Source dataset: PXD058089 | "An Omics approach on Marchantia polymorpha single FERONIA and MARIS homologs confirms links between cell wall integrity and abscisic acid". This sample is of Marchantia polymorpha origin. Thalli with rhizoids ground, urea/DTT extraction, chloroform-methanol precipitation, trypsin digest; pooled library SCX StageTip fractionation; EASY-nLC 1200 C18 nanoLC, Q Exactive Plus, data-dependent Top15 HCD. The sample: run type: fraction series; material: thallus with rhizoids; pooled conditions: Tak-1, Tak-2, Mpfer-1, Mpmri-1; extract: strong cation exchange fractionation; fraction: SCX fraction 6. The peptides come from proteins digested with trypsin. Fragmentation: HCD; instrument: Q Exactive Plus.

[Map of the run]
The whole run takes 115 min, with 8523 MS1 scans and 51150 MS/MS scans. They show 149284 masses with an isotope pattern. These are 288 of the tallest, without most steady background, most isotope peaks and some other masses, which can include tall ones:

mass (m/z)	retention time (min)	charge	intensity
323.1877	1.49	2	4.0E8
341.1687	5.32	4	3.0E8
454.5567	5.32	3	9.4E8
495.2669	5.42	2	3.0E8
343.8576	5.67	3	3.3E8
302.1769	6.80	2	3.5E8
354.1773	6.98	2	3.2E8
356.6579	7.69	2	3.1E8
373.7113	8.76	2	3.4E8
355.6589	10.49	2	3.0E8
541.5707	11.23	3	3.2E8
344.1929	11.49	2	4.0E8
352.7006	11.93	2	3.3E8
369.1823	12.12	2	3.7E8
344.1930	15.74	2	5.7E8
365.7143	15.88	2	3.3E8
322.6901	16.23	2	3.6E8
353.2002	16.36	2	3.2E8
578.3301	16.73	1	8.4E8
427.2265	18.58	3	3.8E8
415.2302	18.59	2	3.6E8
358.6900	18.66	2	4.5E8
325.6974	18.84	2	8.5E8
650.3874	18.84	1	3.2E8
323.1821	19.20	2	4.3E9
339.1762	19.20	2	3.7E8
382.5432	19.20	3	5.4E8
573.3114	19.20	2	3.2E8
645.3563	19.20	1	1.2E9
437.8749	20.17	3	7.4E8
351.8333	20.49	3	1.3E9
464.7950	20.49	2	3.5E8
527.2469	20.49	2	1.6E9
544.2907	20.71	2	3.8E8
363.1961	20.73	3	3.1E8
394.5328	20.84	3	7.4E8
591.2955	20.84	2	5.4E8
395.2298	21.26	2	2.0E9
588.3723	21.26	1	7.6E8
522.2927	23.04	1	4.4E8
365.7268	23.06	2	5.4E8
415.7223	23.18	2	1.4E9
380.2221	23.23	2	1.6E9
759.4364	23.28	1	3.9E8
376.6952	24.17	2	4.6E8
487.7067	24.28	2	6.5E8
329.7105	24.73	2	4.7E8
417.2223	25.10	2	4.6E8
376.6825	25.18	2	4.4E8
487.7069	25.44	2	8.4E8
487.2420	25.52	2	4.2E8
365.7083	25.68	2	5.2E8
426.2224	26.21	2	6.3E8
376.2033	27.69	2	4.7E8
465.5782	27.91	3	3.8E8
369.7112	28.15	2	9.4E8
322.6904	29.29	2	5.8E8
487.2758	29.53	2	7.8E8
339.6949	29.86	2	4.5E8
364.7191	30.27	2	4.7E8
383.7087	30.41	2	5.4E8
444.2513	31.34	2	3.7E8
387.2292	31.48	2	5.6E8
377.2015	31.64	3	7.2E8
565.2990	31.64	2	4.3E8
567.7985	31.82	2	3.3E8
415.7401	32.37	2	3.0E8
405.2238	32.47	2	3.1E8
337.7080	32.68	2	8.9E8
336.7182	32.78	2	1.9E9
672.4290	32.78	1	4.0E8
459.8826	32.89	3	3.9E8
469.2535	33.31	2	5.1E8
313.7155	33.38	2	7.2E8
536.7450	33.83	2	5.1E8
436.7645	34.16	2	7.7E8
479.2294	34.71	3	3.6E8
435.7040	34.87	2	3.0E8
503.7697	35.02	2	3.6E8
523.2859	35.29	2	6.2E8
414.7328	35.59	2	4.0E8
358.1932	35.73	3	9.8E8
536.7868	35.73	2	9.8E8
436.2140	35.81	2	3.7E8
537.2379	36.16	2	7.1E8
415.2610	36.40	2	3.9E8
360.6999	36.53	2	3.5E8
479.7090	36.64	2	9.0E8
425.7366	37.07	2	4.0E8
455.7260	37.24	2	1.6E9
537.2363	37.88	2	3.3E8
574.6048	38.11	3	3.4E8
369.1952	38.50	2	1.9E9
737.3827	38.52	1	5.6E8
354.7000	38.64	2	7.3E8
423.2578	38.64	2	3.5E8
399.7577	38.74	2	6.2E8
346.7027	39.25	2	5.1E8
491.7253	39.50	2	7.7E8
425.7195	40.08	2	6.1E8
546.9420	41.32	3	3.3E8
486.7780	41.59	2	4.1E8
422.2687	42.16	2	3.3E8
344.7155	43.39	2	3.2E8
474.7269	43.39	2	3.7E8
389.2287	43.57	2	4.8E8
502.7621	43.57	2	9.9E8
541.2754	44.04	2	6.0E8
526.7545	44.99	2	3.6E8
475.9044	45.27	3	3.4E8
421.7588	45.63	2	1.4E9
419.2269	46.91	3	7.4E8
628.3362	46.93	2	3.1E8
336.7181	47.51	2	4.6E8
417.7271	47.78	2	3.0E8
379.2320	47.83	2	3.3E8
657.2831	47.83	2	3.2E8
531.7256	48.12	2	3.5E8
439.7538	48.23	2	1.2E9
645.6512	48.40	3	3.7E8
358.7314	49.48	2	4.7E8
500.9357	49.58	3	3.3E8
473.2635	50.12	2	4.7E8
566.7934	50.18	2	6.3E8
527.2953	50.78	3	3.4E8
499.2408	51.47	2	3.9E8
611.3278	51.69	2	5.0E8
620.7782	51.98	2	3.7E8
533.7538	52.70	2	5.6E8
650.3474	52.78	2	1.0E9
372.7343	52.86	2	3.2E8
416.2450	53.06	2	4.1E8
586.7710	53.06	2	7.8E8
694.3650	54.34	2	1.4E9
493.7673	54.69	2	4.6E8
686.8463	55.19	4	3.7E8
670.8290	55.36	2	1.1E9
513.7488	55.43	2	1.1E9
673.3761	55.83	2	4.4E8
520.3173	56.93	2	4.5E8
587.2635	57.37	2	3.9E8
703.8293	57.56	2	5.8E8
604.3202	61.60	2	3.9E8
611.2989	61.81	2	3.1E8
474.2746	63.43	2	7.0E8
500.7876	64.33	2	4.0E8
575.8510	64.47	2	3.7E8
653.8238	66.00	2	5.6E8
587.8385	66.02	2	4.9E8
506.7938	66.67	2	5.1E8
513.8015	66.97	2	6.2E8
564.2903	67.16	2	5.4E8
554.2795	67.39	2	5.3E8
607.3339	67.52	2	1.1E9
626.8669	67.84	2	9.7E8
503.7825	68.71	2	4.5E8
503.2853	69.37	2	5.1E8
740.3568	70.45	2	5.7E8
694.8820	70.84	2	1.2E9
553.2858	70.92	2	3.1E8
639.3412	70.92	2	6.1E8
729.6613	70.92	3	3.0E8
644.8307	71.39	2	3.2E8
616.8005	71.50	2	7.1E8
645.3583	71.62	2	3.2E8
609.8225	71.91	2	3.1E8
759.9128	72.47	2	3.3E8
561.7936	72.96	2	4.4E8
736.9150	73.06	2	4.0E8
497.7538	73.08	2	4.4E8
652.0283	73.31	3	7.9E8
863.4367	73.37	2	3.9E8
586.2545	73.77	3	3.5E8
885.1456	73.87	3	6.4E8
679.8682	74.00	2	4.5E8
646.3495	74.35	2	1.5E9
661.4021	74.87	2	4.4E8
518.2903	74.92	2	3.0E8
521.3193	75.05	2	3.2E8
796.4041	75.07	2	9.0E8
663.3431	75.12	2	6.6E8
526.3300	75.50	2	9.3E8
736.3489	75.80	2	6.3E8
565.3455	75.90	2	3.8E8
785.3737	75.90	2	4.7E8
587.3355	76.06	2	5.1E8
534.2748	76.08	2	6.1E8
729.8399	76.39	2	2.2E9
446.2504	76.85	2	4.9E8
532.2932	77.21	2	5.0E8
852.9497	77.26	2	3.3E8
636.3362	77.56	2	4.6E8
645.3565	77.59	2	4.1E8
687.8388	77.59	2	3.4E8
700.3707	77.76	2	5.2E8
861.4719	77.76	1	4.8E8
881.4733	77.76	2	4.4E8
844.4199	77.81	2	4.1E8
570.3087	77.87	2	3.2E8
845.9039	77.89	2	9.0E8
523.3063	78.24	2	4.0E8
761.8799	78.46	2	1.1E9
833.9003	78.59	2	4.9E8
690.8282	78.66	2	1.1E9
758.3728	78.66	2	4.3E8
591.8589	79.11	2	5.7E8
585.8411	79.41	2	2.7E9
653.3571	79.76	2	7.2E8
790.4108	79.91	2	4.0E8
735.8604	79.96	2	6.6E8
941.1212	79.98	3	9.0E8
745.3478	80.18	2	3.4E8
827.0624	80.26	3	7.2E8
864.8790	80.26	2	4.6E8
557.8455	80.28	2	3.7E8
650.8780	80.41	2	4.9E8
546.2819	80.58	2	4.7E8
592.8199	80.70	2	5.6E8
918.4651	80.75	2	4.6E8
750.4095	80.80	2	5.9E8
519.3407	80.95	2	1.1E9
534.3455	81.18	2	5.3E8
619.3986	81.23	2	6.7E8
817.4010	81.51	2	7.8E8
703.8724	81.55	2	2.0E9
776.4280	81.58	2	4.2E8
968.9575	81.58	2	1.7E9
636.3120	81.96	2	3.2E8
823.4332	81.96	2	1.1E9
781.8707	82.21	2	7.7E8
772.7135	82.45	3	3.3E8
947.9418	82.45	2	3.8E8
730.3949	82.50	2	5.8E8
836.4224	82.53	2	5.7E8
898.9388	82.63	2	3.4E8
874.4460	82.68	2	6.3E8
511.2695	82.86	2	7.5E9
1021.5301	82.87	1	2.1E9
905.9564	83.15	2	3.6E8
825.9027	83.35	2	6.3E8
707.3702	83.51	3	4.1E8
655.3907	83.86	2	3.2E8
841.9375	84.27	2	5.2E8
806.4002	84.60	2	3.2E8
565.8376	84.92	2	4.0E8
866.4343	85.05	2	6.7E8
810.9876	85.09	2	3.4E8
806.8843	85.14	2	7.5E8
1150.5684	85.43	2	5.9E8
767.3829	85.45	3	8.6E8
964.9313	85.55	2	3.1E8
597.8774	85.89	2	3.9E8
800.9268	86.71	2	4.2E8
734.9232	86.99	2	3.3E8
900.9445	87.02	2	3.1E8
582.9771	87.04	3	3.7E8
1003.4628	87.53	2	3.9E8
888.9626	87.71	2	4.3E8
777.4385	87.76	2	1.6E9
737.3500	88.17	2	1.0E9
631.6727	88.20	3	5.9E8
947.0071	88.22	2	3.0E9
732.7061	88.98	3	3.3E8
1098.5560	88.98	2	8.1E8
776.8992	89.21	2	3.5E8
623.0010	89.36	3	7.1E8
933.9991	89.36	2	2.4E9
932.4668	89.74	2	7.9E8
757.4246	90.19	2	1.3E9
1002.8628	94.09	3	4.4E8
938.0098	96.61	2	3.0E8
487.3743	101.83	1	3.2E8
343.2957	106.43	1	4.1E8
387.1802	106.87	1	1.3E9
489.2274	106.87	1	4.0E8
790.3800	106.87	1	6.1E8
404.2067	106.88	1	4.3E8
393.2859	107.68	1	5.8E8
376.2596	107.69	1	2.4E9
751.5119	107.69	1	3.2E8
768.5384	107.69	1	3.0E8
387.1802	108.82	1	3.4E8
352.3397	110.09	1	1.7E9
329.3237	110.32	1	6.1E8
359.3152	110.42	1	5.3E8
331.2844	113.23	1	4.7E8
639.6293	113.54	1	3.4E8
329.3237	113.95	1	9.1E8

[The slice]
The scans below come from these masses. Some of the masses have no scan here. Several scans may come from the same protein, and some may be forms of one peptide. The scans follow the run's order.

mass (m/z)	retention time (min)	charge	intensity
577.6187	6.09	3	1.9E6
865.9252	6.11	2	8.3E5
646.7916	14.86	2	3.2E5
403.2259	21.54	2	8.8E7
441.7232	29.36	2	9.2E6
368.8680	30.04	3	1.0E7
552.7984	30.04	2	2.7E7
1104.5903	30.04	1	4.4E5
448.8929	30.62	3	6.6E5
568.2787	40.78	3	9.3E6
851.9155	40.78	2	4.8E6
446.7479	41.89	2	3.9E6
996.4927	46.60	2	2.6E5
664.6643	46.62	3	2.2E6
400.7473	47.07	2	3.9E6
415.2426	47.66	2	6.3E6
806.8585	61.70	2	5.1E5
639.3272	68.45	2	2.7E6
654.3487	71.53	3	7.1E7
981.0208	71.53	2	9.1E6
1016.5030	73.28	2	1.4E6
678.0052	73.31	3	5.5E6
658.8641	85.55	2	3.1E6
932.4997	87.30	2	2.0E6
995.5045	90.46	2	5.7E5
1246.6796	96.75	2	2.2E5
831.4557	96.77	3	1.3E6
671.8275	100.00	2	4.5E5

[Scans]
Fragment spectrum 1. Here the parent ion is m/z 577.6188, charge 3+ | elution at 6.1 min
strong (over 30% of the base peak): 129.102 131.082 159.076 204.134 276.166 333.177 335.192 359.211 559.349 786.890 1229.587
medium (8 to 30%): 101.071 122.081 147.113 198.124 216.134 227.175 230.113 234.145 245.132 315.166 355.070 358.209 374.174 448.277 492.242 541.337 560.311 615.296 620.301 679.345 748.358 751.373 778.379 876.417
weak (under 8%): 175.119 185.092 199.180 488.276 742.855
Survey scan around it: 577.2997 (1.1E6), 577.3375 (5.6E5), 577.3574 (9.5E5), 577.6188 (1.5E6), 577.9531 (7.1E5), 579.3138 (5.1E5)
Fragment assignments: 175.119 = y_1, 276.166 = y_2, 492.242 = y_4, 620.301 = y_5, 748.358 = y_6, 876.417 = y_7, 1229.587 = y_10, 615.296 = y_10^2+, 679.345 = y_11^2+, 751.373 = y_13^2+, 786.890 = y_14^2+, 159.076 = b_2, 230.113 = b_3, 742.855 = y_13-NH3^2+, 778.379 = y_14-NH3^2+, 131.082 = a_2, 198.124 = int SK-H2O, 216.134 = int SK, 101.071 = Imm-Q
Proposed sequence: SAAGSKPQQQQQTDTR, probability 99%

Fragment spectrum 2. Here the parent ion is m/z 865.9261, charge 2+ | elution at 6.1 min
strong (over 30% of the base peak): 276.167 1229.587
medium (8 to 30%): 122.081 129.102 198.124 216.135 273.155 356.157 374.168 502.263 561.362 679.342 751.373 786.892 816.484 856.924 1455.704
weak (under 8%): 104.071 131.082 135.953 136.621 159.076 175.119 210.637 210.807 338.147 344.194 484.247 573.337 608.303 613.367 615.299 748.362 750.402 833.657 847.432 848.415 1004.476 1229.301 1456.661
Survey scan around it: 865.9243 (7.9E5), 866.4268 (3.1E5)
The same neutral mass as scan 1, at another charge and at about the same time. Shared peaks include scan 1's y_1, y_2, y_6, y_10, y_10^2+, y_11^2+, y_13^2+ and y_14^2+.
Fragment assignments: 175.119 = y_1, 276.167 = y_2, 748.362 = y_6, 1004.476 = y_8, 1229.587 = y_10, 615.299 = y_10^2+, 679.342 = y_11^2+, 751.373 = y_13^2+, 786.892 = y_14^2+, 159.076 = b_2, 374.168 = b_5, 502.263 = b_6, 356.157 = b_5-H2O, 484.247 = b_6-H2O, 131.082 = a_2, 856.924 = prec-H2O^2+, 198.124 = int SK-H2O, 216.135 = int SK, 273.155 = int GSK, 344.194 = int AGSK
Proposed sequence: SAAGSKPQQQQQTDTR, probability 99%

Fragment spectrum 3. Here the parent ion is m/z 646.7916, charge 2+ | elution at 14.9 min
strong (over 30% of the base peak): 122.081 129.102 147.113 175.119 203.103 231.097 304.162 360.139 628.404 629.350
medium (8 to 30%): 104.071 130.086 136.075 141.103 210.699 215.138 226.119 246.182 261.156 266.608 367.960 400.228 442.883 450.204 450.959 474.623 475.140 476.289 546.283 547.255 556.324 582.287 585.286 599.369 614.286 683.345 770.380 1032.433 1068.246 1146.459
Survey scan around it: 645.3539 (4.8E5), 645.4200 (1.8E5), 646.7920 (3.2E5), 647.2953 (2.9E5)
Fragment assignments: 147.113 = y_1, 261.156 = y_2, 546.283 = y_5, 683.345 = y_6, 770.380 = y_7, 231.097 = b_2, 360.139 = b_3, 1032.433 = b_9, 1146.459 = b_10, 129.102 = y_1-H2O, 130.086 = y_1-NH3, 203.103 = a_2, 136.075 = Imm-Y
Proposed sequence: TEEYSHDAVNK, probability 99%

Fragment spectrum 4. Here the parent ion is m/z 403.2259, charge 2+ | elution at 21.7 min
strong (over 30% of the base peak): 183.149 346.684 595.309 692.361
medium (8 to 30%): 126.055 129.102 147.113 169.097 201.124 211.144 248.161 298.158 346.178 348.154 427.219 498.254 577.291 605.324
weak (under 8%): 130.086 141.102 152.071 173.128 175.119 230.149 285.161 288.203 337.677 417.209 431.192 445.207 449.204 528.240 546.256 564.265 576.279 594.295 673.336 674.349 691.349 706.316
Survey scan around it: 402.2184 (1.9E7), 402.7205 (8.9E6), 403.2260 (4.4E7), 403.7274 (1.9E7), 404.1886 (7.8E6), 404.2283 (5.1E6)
Fragment assignments: no ion series assigned
Proposed sequence: no peptide assigned

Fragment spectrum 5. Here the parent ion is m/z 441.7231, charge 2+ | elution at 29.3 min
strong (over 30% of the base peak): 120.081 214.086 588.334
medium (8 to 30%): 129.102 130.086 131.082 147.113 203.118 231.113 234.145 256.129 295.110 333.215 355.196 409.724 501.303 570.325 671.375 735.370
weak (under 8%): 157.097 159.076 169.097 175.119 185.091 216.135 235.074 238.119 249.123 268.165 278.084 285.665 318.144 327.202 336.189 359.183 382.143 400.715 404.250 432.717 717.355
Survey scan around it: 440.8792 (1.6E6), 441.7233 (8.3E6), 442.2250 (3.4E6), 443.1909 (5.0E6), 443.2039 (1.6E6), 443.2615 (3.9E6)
Fragment assignments: 147.113 = y_1, 234.145 = y_2, 333.215 = y_3, 404.250 = y_4, 501.303 = y_5, 588.334 = y_6, 735.370 = y_7, 295.110 = b_2, 382.143 = b_3, 129.102 = y_1-H2O, 130.086 = y_1-NH3, 216.135 = y_2-H2O, 570.325 = y_6-H2O, 285.665 = y_6-H2O^2+, 671.375 = y_7-CH4SO, 717.355 = y_7-H2O, 359.183 = y_7-H2O^2+, 231.113 = b_2-CH4SO, 318.144 = b_3-CH4SO, 409.724 = prec-CH4SO^2+, 432.717 = prec-H2O^2+, 157.097 = int SP-CO, 169.097 = int PA, 185.091 = int SP, 235.074 = int M[+15.9949]S, 238.119 = int SPA-H2O, 256.129 = int SPA, 268.165 = int PAV, 355.196 = int SPAV, 120.081 = Imm-F
Proposed sequence: FM[+15.9949]SPAVSK, probability 99%

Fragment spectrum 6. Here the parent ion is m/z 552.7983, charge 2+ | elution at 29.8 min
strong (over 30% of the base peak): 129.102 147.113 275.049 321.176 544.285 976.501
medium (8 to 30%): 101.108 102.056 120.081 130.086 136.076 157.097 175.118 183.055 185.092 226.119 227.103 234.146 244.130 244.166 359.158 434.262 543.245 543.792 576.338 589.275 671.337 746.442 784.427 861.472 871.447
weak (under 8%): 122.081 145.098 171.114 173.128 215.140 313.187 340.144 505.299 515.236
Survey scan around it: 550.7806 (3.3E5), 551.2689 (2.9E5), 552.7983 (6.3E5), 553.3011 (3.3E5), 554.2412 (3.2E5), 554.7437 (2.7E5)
Fragment assignments: 147.113 = y_1, 234.146 = y_2, 321.176 = y_3, 434.262 = y_4, 505.299 = y_5, 576.338 = y_6, 746.442 = y_8, 861.472 = y_9, 976.501 = y_10, 244.130 = b_2, 359.158 = b_3, 671.337 = b_7, 784.427 = b_8, 871.447 = b_9, 129.102 = y_1-H2O, 130.086 = y_1-NH3, 226.119 = b_2-H2O, 227.103 = b_2-NH3, 101.108 = a_1, 543.792 = prec-H2O^2+, 544.285 = prec-NH3^2+, 171.114 = int GL, 313.187 = int GLAA
Proposed sequence: KDDGLAAISSK, probability 99%

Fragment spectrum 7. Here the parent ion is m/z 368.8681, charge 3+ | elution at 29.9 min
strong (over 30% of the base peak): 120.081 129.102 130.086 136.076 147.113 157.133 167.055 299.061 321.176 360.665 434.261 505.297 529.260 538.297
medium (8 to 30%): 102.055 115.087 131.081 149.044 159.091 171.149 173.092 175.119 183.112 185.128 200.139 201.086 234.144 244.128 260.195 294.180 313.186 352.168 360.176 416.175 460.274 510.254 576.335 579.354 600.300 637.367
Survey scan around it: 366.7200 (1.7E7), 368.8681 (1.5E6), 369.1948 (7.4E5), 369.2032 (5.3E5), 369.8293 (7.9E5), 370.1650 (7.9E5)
The same neutral mass as scan 6, in a different charge state and at about the same time. The peaks in common include that scan's b_2, y_1, y_2, y_3, y_4, y_5 and y_6.
Fragment assignments: 147.113 = y_1, 234.144 = y_2, 321.176 = y_3, 434.261 = y_4, 505.297 = y_5, 576.335 = y_6, 244.128 = b_2, 416.175 = b_4, 529.260 = b_5, 600.300 = b_6, 129.102 = y_1-H2O, 130.086 = y_1-NH3, 313.186 = int GLAA
Proposed sequence: KDDGLAAISSK, probability 99%

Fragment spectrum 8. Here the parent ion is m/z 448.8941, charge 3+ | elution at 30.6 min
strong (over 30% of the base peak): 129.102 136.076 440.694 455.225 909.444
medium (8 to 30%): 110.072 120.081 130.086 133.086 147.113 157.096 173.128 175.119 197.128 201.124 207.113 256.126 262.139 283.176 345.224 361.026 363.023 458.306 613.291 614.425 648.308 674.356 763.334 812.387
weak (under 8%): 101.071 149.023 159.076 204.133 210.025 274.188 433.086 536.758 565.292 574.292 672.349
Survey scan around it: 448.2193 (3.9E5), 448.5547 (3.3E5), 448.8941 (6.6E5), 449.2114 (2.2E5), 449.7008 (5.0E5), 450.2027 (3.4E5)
Fragment assignments: 147.113 = y_1, 262.139 = y_2, 613.291 = y_5, 812.387 = y_7, 909.444 = y_8, 455.225 = y_8^2+, 536.758 = y_9^2+, 201.124 = b_2, 129.102 = y_1-H2O, 130.086 = y_1-NH3, 173.128 = a_2, 159.076 = int SA, 648.308 = int PAQHVD, 101.071 = Imm-Q, 110.072 = Imm-H, 136.076 = Imm-Y
Proposed sequence: ISAYPAQHVDDK selected as M+1, probability 99%

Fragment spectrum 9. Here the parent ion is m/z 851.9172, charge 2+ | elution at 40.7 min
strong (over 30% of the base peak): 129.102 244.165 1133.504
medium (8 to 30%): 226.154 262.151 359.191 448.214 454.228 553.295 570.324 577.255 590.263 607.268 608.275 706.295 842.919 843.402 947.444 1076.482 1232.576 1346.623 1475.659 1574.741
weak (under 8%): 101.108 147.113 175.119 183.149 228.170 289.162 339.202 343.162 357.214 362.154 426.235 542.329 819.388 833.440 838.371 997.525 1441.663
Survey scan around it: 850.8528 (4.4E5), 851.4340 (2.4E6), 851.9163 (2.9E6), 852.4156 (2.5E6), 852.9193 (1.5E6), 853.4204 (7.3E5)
Fragment assignments: 175.119 = y_1, 262.151 = y_2, 448.214 = y_4, 577.255 = y_5, 706.295 = y_6, 819.388 = y_7, 947.444 = y_8, 1076.482 = y_9, 1133.504 = y_10, 1232.576 = y_11, 1346.623 = y_12, 1475.659 = y_13, 1574.741 = y_14, 228.170 = b_2, 357.214 = b_3, 570.324 = b_5, 997.525 = b_9, 1441.663 = b_13, 608.275 = y_11-NH3^2+, 339.202 = b_3-H2O, 454.228 = b_4-NH3, 553.295 = b_5-NH3, 101.108 = a_1, 542.329 = a_5, 842.919 = prec-H2O^2+, 843.402 = prec-NH3^2+, 343.162 = int VEN
Proposed sequence: KVENVGEQIEEGESR, probability 99%

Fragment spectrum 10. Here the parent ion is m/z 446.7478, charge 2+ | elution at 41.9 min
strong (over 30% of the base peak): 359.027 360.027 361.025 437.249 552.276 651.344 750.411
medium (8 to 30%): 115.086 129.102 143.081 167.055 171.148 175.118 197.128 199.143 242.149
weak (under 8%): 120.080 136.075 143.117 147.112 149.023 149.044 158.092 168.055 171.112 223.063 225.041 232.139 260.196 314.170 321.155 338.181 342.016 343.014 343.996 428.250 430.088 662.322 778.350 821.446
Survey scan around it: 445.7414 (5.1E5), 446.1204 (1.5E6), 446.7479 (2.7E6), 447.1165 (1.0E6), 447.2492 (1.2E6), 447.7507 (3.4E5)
Fragment assignments: 175.118 = y_1, 338.181 = y_2, 437.249 = y_3, 552.276 = y_4, 651.344 = y_5, 750.411 = y_6, 821.446 = y_7, 143.081 = b_2, 242.149 = b_3, 158.092 = y_1-NH3, 321.155 = y_2-NH3, 115.086 = a_2, 143.117 = int AV-CO, 171.112 = int AV, 171.148 = int VV-CO, 199.143 = int VV, 314.170 = int VVD, 136.075 = Imm-Y
Proposed sequence: AAVVDVYR, probability 99%

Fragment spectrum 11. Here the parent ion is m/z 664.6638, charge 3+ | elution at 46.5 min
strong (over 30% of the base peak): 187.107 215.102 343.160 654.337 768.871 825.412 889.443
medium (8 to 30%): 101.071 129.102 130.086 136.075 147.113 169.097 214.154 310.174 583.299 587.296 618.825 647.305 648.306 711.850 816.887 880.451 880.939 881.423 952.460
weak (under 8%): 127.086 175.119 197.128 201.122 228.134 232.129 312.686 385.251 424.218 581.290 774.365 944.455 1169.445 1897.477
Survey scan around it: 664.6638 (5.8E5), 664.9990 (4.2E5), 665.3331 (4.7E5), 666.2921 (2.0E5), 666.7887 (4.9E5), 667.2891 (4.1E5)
Fragment assignments: 147.113 = y_1, 310.174 = y_2, 424.218 = y_4, 583.299 = y_12^2+, 654.337 = y_14^2+, 711.850 = y_15^2+, 768.871 = y_16^2+, 825.412 = y_17^2+, 889.443 = y_18^2+, 215.102 = b_2, 343.160 = b_3, 129.102 = y_1-H2O, 130.086 = y_1-NH3, 187.107 = a_2, 169.097 = int PA, 228.134 = int VQ, 101.071 = Imm-Q, 136.075 = Imm-Y
Proposed sequence: DVQLNDAAGRPATASTGGYK, probability 99%

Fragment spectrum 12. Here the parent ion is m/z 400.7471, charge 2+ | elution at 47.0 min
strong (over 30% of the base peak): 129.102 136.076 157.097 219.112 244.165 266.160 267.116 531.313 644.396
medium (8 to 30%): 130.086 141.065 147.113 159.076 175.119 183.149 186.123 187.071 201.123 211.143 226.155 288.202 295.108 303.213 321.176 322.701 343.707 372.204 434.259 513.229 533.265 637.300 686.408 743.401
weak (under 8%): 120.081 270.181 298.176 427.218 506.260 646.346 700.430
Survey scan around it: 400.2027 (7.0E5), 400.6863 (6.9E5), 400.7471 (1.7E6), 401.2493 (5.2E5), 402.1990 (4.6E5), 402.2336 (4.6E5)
Fragment assignments: 147.113 = y_1, 321.176 = y_3, 434.259 = y_4, 531.313 = y_5, 266.160 = y_5^2+, 644.396 = y_6, 322.701 = y_6^2+, 157.097 = b_2, 270.181 = b_3, 130.086 = y_1-NH3, 129.102 = a_2, 183.149 = int LP-CO, 201.123 = int LS, 211.143 = int LP, 298.176 = int PLS
Proposed sequence: GVLPLSSK, probability 99%

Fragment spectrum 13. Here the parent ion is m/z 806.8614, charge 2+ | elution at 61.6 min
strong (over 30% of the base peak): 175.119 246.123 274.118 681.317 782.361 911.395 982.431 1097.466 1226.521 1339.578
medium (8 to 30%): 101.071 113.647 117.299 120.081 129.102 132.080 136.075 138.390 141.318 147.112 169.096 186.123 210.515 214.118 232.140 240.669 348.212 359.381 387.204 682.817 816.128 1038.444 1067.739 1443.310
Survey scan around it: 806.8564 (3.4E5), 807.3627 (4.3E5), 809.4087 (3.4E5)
Fragment assignments: 175.119 = y_1, 681.317 = y_7, 782.361 = y_8, 911.395 = y_9, 982.431 = y_10, 1097.466 = y_11, 1226.521 = y_12, 1339.578 = y_13, 274.118 = b_2, 387.204 = b_3, 246.123 = a_2
Proposed sequence: SWLEDAETGSSSSTR, probability 99%

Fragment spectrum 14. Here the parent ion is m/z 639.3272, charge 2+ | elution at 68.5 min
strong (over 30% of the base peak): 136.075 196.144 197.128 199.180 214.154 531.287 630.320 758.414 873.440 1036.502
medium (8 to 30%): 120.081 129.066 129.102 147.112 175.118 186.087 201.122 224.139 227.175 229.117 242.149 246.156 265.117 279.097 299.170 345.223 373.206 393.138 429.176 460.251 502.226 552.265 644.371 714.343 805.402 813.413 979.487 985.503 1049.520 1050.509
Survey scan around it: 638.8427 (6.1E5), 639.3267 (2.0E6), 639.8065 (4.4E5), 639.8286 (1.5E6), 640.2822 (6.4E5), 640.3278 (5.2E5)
Fragment assignments: 175.118 = y_1, 246.156 = y_2, 345.223 = y_3, 460.251 = y_4, 531.287 = y_5, 644.371 = y_6, 758.414 = y_7, 873.440 = y_8, 1036.502 = y_9, 242.149 = b_2, 224.139 = b_2-H2O, 502.226 = b_4-H2O, 214.154 = a_2, 630.320 = prec-H2O^2+, 279.097 = int YD, 299.170 = int NIA, 393.138 = int YDN, 136.075 = Imm-Y
Proposed sequence: QIYDNIADVAR, probability 99%

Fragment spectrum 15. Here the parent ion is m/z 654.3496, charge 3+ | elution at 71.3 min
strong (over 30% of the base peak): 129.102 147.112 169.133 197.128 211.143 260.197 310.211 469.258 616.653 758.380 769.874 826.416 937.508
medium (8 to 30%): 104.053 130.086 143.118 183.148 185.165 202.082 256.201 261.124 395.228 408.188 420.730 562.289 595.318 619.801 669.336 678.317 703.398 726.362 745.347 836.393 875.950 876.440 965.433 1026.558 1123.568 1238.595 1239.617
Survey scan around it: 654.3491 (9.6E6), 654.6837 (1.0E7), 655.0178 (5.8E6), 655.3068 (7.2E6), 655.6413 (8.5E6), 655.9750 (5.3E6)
Fragment assignments: 147.112 = y_1, 260.197 = y_2, 703.398 = y_7, 420.730 = y_8^2+, 937.508 = y_9, 469.258 = y_9^2+, 1123.568 = y_11, 562.289 = y_11^2+, 1238.595 = y_12, 619.801 = y_12^2+, 669.336 = y_13^2+, 726.362 = y_14^2+, 769.874 = y_15^2+, 826.416 = y_16^2+, 875.950 = y_17^2+, 616.653 = y_18^3+, 211.143 = b_2, 310.211 = b_3, 129.102 = y_1-H2O, 130.086 = y_1-NH3, 183.148 = a_2, 169.133 = int PV-CO, 197.128 = int PV, 202.082 = int SN
Proposed sequence: IPVISNVDGEPHSDAAVIK, probability 99%

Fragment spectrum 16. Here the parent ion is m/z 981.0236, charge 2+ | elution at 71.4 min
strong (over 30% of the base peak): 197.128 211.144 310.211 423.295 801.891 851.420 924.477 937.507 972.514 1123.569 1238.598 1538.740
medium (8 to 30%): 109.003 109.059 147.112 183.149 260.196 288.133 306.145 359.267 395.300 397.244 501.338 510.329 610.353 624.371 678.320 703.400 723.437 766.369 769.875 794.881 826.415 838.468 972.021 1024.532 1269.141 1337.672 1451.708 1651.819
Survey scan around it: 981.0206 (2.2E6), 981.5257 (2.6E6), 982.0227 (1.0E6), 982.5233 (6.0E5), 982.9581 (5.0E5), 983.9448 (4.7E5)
The same neutral mass as scan 15, at another charge and at about the same time. Recurring here: that scan's y_1, y_2, y_7, y_9, y_11, y_12, y_15^2+ and y_16^2+.
Fragment assignments: 147.112 = y_1, 260.196 = y_2, 359.267 = y_3, 501.338 = y_5, 703.400 = y_7, 937.507 = y_9, 1123.569 = y_11, 1238.598 = y_12, 1337.672 = y_13, 1451.708 = y_14, 1538.740 = y_15, 769.875 = y_15^2+, 1651.819 = y_16, 826.415 = y_16^2+, 924.477 = y_18^2+, 211.144 = b_2, 310.211 = b_3, 423.295 = b_4, 510.329 = b_5, 624.371 = b_6, 723.437 = b_7, 838.468 = b_8, 1024.532 = b_10, 766.369 = b_15^2+, 801.891 = b_16^2+, 851.420 = b_17^2+, 183.149 = a_2, 395.300 = a_4, 972.021 = prec-H2O^2+, 972.514 = prec-NH3^2+, 197.128 = int PV, 397.244 = int PVIS, 610.353 = int PVISNV
Proposed sequence: IPVISNVDGEPHSDAAVIK, probability 99%

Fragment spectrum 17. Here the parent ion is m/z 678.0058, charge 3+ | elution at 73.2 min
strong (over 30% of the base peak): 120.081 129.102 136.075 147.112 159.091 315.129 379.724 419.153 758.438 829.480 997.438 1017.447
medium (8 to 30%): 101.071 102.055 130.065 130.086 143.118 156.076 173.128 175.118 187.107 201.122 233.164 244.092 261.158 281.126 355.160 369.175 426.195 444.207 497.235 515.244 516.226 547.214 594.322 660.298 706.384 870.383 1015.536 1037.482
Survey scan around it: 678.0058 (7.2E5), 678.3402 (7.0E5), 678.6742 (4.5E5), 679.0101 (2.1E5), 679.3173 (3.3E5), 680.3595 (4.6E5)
Fragment assignments: 147.112 = y_1, 758.438 = y_7, 379.724 = y_7^2+, 829.480 = y_8, 516.226 = b_4, 870.383 = b_7, 1017.447 = b_8, 129.102 = y_1-H2O, 130.086 = y_1-NH3, 369.175 = b_3-H2O, 173.128 = int VT-CO, 201.122 = int VT, 355.160 = int PEQ, 101.071 = Imm-Q, 102.055 = Imm-E, 120.081 = Imm-F, 159.091 = Imm-W
Proposed sequence: KEEEPEQFWAPSQVTVK, probability 90%

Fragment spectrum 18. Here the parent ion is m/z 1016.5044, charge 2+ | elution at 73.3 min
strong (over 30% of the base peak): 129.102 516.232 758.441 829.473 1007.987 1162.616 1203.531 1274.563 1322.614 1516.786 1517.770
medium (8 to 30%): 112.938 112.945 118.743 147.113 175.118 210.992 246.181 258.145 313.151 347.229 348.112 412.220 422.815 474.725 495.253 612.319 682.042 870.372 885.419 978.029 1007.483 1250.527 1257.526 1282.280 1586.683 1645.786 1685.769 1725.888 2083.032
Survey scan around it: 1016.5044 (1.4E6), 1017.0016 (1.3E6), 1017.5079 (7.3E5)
Same neutral mass as scan 17, in a different charge state and at about the same time. Recurring here: scan 17's b_4, b_7, y_1, y_7 and y_8.
Fragment assignments: 147.113 = y_1, 246.181 = y_2, 347.229 = y_3, 758.441 = y_7, 829.473 = y_8, 1162.616 = y_10, 1516.786 = y_13, 258.145 = b_2, 516.232 = b_4, 870.372 = b_7, 1203.531 = b_9, 1274.563 = b_10, 1586.683 = b_13, 1685.769 = b_14, 129.102 = y_1-H2O, 1257.526 = b_10-NH3, 885.419 = b_15-NH3^2+, 1007.483 = prec-H2O^2+, 1007.987 = prec-NH3^2+, 313.151 = int PSQ, 412.220 = int PSQV
Proposed sequence: KEEEPEQFWAPSQVTVK, probability 99%

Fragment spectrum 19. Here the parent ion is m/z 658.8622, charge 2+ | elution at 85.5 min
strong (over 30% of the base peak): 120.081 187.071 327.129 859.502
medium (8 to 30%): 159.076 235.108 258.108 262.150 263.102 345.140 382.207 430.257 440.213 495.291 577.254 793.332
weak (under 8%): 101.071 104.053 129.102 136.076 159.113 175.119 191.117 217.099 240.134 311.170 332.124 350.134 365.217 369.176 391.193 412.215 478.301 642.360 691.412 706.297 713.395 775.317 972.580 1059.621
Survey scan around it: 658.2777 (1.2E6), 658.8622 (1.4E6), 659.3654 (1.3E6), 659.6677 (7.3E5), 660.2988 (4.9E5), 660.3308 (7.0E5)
Fragment assignments: 365.217 = y_3, 478.301 = y_4, 691.412 = y_7, 859.502 = y_9, 430.257 = y_9^2+, 972.580 = y_10, 1059.621 = y_11, 187.071 = b_2, 258.108 = b_3, 345.140 = b_4, 129.102 = y_1-H2O, 327.129 = b_4-H2O, 440.213 = b_5-H2O, 159.076 = a_2, 240.134 = int PAA, 311.170 = int PAAA, 382.207 = int PAAAA, 495.291 = int PAAAAL, 120.081 = Imm-F
Proposed sequence: DAASIPAAAALFAK, probability 99%

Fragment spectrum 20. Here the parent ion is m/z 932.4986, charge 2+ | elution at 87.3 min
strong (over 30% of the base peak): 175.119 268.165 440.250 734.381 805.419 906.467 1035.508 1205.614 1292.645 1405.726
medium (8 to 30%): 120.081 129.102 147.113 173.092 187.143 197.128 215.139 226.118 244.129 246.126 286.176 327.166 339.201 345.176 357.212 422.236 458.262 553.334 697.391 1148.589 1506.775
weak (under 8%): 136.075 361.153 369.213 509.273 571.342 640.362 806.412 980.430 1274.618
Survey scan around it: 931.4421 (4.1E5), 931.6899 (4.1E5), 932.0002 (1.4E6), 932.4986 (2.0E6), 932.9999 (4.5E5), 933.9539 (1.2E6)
Fragment assignments: 175.119 = y_1, 734.381 = y_6, 805.419 = y_7, 906.467 = y_8, 1035.508 = y_9, 1148.589 = y_10, 1205.614 = y_11, 1292.645 = y_12, 1405.726 = y_13, 1506.775 = y_14, 215.139 = b_2, 286.176 = b_3, 357.212 = b_4, 458.262 = b_5, 571.342 = b_6, 197.128 = b_2-H2O, 268.165 = b_3-H2O, 339.201 = b_4-H2O, 440.250 = b_5-H2O, 553.334 = b_6-H2O, 640.362 = b_7-H2O, 697.391 = b_8-H2O, 187.143 = a_2, 173.092 = int TA, 226.118 = int TAA-H2O, 244.129 = int TAA, 345.176 = int TAAT, 120.081 = Imm-F
Proposed sequence: ITAATLSGLETAPSFLDR selected as M+1, probability 99%

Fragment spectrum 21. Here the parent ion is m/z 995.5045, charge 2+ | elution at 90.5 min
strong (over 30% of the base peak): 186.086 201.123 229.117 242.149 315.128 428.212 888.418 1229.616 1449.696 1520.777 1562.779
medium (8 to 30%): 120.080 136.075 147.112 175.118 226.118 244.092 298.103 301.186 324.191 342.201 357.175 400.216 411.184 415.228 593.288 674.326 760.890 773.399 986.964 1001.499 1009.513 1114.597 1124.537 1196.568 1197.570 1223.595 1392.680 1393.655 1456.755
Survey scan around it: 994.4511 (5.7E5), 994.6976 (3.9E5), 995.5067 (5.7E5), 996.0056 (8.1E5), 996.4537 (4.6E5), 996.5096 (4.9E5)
Fragment assignments: 147.112 = y_1, 301.186 = y_3, 415.228 = y_4, 674.326 = y_6, 773.399 = y_7, 888.418 = y_8, 1001.499 = y_9, 1114.597 = y_10, 1229.616 = y_11, 1392.680 = y_12, 1449.696 = y_13, 1562.779 = y_14, 186.086 = b_2, 315.128 = b_3, 428.212 = b_4, 298.103 = b_3-NH3, 411.184 = b_4-NH3, 400.216 = a_4, 201.123 = int DL-CO, 229.117 = int DL, 244.092 = int NE, 342.201 = int DLL, 357.175 = int NEI, 136.075 = Imm-Y
Proposed sequence: ANEILGYDLLDVC[+57.0215]VNGPK, probability 99%

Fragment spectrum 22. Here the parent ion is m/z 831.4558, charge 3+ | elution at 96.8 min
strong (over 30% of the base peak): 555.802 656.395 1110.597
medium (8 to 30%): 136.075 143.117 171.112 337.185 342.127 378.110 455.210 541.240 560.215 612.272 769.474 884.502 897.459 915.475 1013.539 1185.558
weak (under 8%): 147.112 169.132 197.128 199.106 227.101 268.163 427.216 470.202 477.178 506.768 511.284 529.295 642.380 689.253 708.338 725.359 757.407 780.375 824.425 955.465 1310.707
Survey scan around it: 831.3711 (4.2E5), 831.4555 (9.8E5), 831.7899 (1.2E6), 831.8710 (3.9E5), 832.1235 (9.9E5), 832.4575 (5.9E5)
Fragment assignments: 147.112 = y_1, 656.395 = y_6, 769.474 = y_7, 884.502 = y_8, 1013.539 = y_9, 1110.597 = y_10, 555.802 = y_10^2+, 1310.707 = y_12, 171.112 = b_2, 529.295 = b_6, 642.380 = b_7, 757.407 = b_8, 915.475 = b_10, 511.284 = b_6-H2O, 897.459 = b_10-H2O, 143.117 = a_2, 169.132 = int PV-CO, 197.128 = int PV, 199.106 = int PE-CO, 227.101 = int PE, 268.163 = int APV, 342.127 = int PED, 427.216 = int SLPE, 455.210 = int LPED
Proposed sequence: AVASSLLDSAPVASLPEDIPLDALK, probability 99%

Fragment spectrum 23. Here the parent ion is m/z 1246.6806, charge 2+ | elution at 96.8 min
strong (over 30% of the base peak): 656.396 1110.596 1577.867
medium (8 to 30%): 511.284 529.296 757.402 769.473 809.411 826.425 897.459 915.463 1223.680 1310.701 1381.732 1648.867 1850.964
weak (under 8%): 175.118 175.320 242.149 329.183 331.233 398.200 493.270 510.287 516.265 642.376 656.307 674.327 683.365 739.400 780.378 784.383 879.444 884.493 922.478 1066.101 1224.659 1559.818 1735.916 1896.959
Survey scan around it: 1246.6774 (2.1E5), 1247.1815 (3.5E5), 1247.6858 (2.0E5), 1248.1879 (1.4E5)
Same neutral mass as scan 22, in a different charge state and at about the same time. The peaks in common include scan 22's b_7, b_8, b_10, y_6, y_7, y_8, y_10 and y_12.
Fragment assignments: 331.233 = y_3, 656.396 = y_6, 769.473 = y_7, 884.493 = y_8, 1110.596 = y_10, 1223.680 = y_11, 1310.701 = y_12, 1381.732 = y_13, 1577.867 = y_15, 1735.916 = y_17, 1850.964 = y_18, 242.149 = b_3, 329.183 = b_4, 529.296 = b_6, 642.376 = b_7, 757.402 = b_8, 915.463 = b_10, 398.200 = b_5-H2O, 511.284 = b_6-H2O, 739.400 = b_8-H2O, 826.425 = b_9-H2O, 897.459 = b_10-H2O, 510.287 = int PLDAL
Proposed sequence: AVASSLLDSAPVASLPEDIPLDALK, probability 99%

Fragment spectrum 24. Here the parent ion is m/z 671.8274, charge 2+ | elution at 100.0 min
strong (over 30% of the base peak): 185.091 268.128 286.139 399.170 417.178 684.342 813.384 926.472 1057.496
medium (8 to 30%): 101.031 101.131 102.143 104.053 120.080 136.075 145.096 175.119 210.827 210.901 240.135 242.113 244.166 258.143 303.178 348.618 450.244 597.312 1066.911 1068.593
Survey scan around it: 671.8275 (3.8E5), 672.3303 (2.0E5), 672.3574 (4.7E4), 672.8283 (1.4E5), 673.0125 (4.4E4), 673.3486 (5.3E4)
Fragment assignments: 175.119 = y_1, 303.178 = y_2, 450.244 = y_3, 597.312 = y_4, 684.342 = y_5, 813.384 = y_6, 926.472 = y_7, 1057.496 = y_8, 185.091 = b_2, 286.139 = b_3, 417.178 = b_4, 268.128 = b_3-H2O, 399.170 = b_4-H2O, 258.143 = a_3, 104.053 = Imm-M, 120.080 = Imm-F
Proposed sequence: [+42.0106]-AATMIESFFQR, probability 99%

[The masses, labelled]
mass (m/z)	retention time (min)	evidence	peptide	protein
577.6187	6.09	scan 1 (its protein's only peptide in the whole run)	SAAGSKPQQQQQTDTR	Glutaredoxin domain-containing protein (A0A176VFE2) (rests on one peptide)
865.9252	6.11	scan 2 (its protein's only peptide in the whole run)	SAAGSKPQQQQQTDTR	Glutaredoxin domain-containing protein (A0A176VFE2) (rests on one peptide)
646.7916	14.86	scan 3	TEEYSHDAVNK	Alkaline/neutral invertase (A0A176VIV6)
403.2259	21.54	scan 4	no label	-
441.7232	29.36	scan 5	FM[+15.9949]SPAVSK	Malonyl-CoA:ACP transacylase (MAT) domain-containing protein (A0AAF6BZC8)
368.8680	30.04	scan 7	KDDGLAAISSK	Uncharacterized protein (A0A176WDG1)
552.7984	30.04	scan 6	KDDGLAAISSK	Uncharacterized protein (A0A176WDG1)
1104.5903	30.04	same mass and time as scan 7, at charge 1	KDDGLAAISSK	Uncharacterized protein (A0A176WDG1)
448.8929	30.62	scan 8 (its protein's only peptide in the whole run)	ISAYPAQHVDDK selected as M+1	Polymerase nucleotidyl transferase domain-containing protein (A0AAF6B2C2) (rests on one peptide)
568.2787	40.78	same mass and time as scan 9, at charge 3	KVENVGEQIEEGESR	Uncharacterized protein (A0A176WDG1)
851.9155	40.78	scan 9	KVENVGEQIEEGESR	Uncharacterized protein (A0A176WDG1)
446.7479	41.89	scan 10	AAVVDVYR	Nicalin (A0A176VKH5)
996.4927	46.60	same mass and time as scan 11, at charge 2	DVQLNDAAGRPATASTGGYK	Nicalin (A0A176VKH5)
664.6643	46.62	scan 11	DVQLNDAAGRPATASTGGYK	Nicalin (A0A176VKH5)
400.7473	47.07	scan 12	GVLPLSSK	Alkaline/neutral invertase (A0A176VIV6)
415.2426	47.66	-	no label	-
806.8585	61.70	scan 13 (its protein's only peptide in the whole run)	SWLEDAETGSSSSTR	Polymerase nucleotidyl transferase domain-containing protein (A0AAF6B2C2) (rests on one peptide)
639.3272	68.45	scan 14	QIYDNIADVAR	Nicalin (A0A176VKH5)
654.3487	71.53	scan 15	IPVISNVDGEPHSDAAVIK	Malonyl-CoA:ACP transacylase (MAT) domain-containing protein (A0AAF6BZC8)
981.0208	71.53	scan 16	IPVISNVDGEPHSDAAVIK	Malonyl-CoA:ACP transacylase (MAT) domain-containing protein (A0AAF6BZC8)
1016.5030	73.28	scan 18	KEEEPEQFWAPSQVTVK	Uncharacterized protein (A0A176WDG1)
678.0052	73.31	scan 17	KEEEPEQFWAPSQVTVK	Uncharacterized protein (A0A176WDG1)
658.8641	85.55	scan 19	DAASIPAAAALFAK	Malonyl-CoA:ACP transacylase (MAT) domain-containing protein (A0AAF6BZC8)
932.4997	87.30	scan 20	ITAATLSGLETAPSFLDR selected as M+1	Nicalin (A0A176VKH5)
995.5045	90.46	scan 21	ANEILGYDLLDVC[+57.0215]VNGPK	Malonyl-CoA:ACP transacylase (MAT) domain-containing protein (A0AAF6BZC8)
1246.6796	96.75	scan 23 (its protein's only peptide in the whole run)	AVASSLLDSAPVASLPEDIPLDALK	Serine decarboxylase (A0A176VWP5) (rests on one peptide)
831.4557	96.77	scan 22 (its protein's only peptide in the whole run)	AVASSLLDSAPVASLPEDIPLDALK	Serine decarboxylase (A0A176VWP5) (rests on one peptide)
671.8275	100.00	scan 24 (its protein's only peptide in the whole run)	[+42.0106]-AATMIESFFQR	AP-3 complex subunit delta (A0A176VCI2) (rests on one peptide)

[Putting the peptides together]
- Scans 3 and 12: 2 peptides of Alkaline/neutral invertase (AXG93_3960s1420, A0A176VIV6). These scans cover residues 244-251 and 512-522 of its 745 residues.
- Scans 5, 15, 16, 19 and 21: 4 peptides of Malonyl-CoA:ACP transacylase (MAT) domain-containing protein (Mp_7g13930, A0AAF6BZC8). These scans cover residues 102-133, 293-300 and 315-333 of its 388 residues.
- Scans 6, 7, 9, 17 and 18: 3 peptides of Uncharacterized protein (AXG93_2508s1210, A0A176WDG1). These scans cover residues 8-18, 53-69 and 247-261 of its 375 residues.
- Scans 8 and 13: 2 peptides of Polymerase nucleotidyl transferase domain-containing protein (Mp_3g18860, A0AAF6B2C2). These scans cover residues 703-714 and 811-825 of its 1494 residues.
- Scans 10, 11, 14 and 20: 4 peptides of Nicalin (AXG93_1748s1170, A0A176VKH5). These scans cover residues 38-45, 170-189, 338-348 and 380-397 of its 565 residues.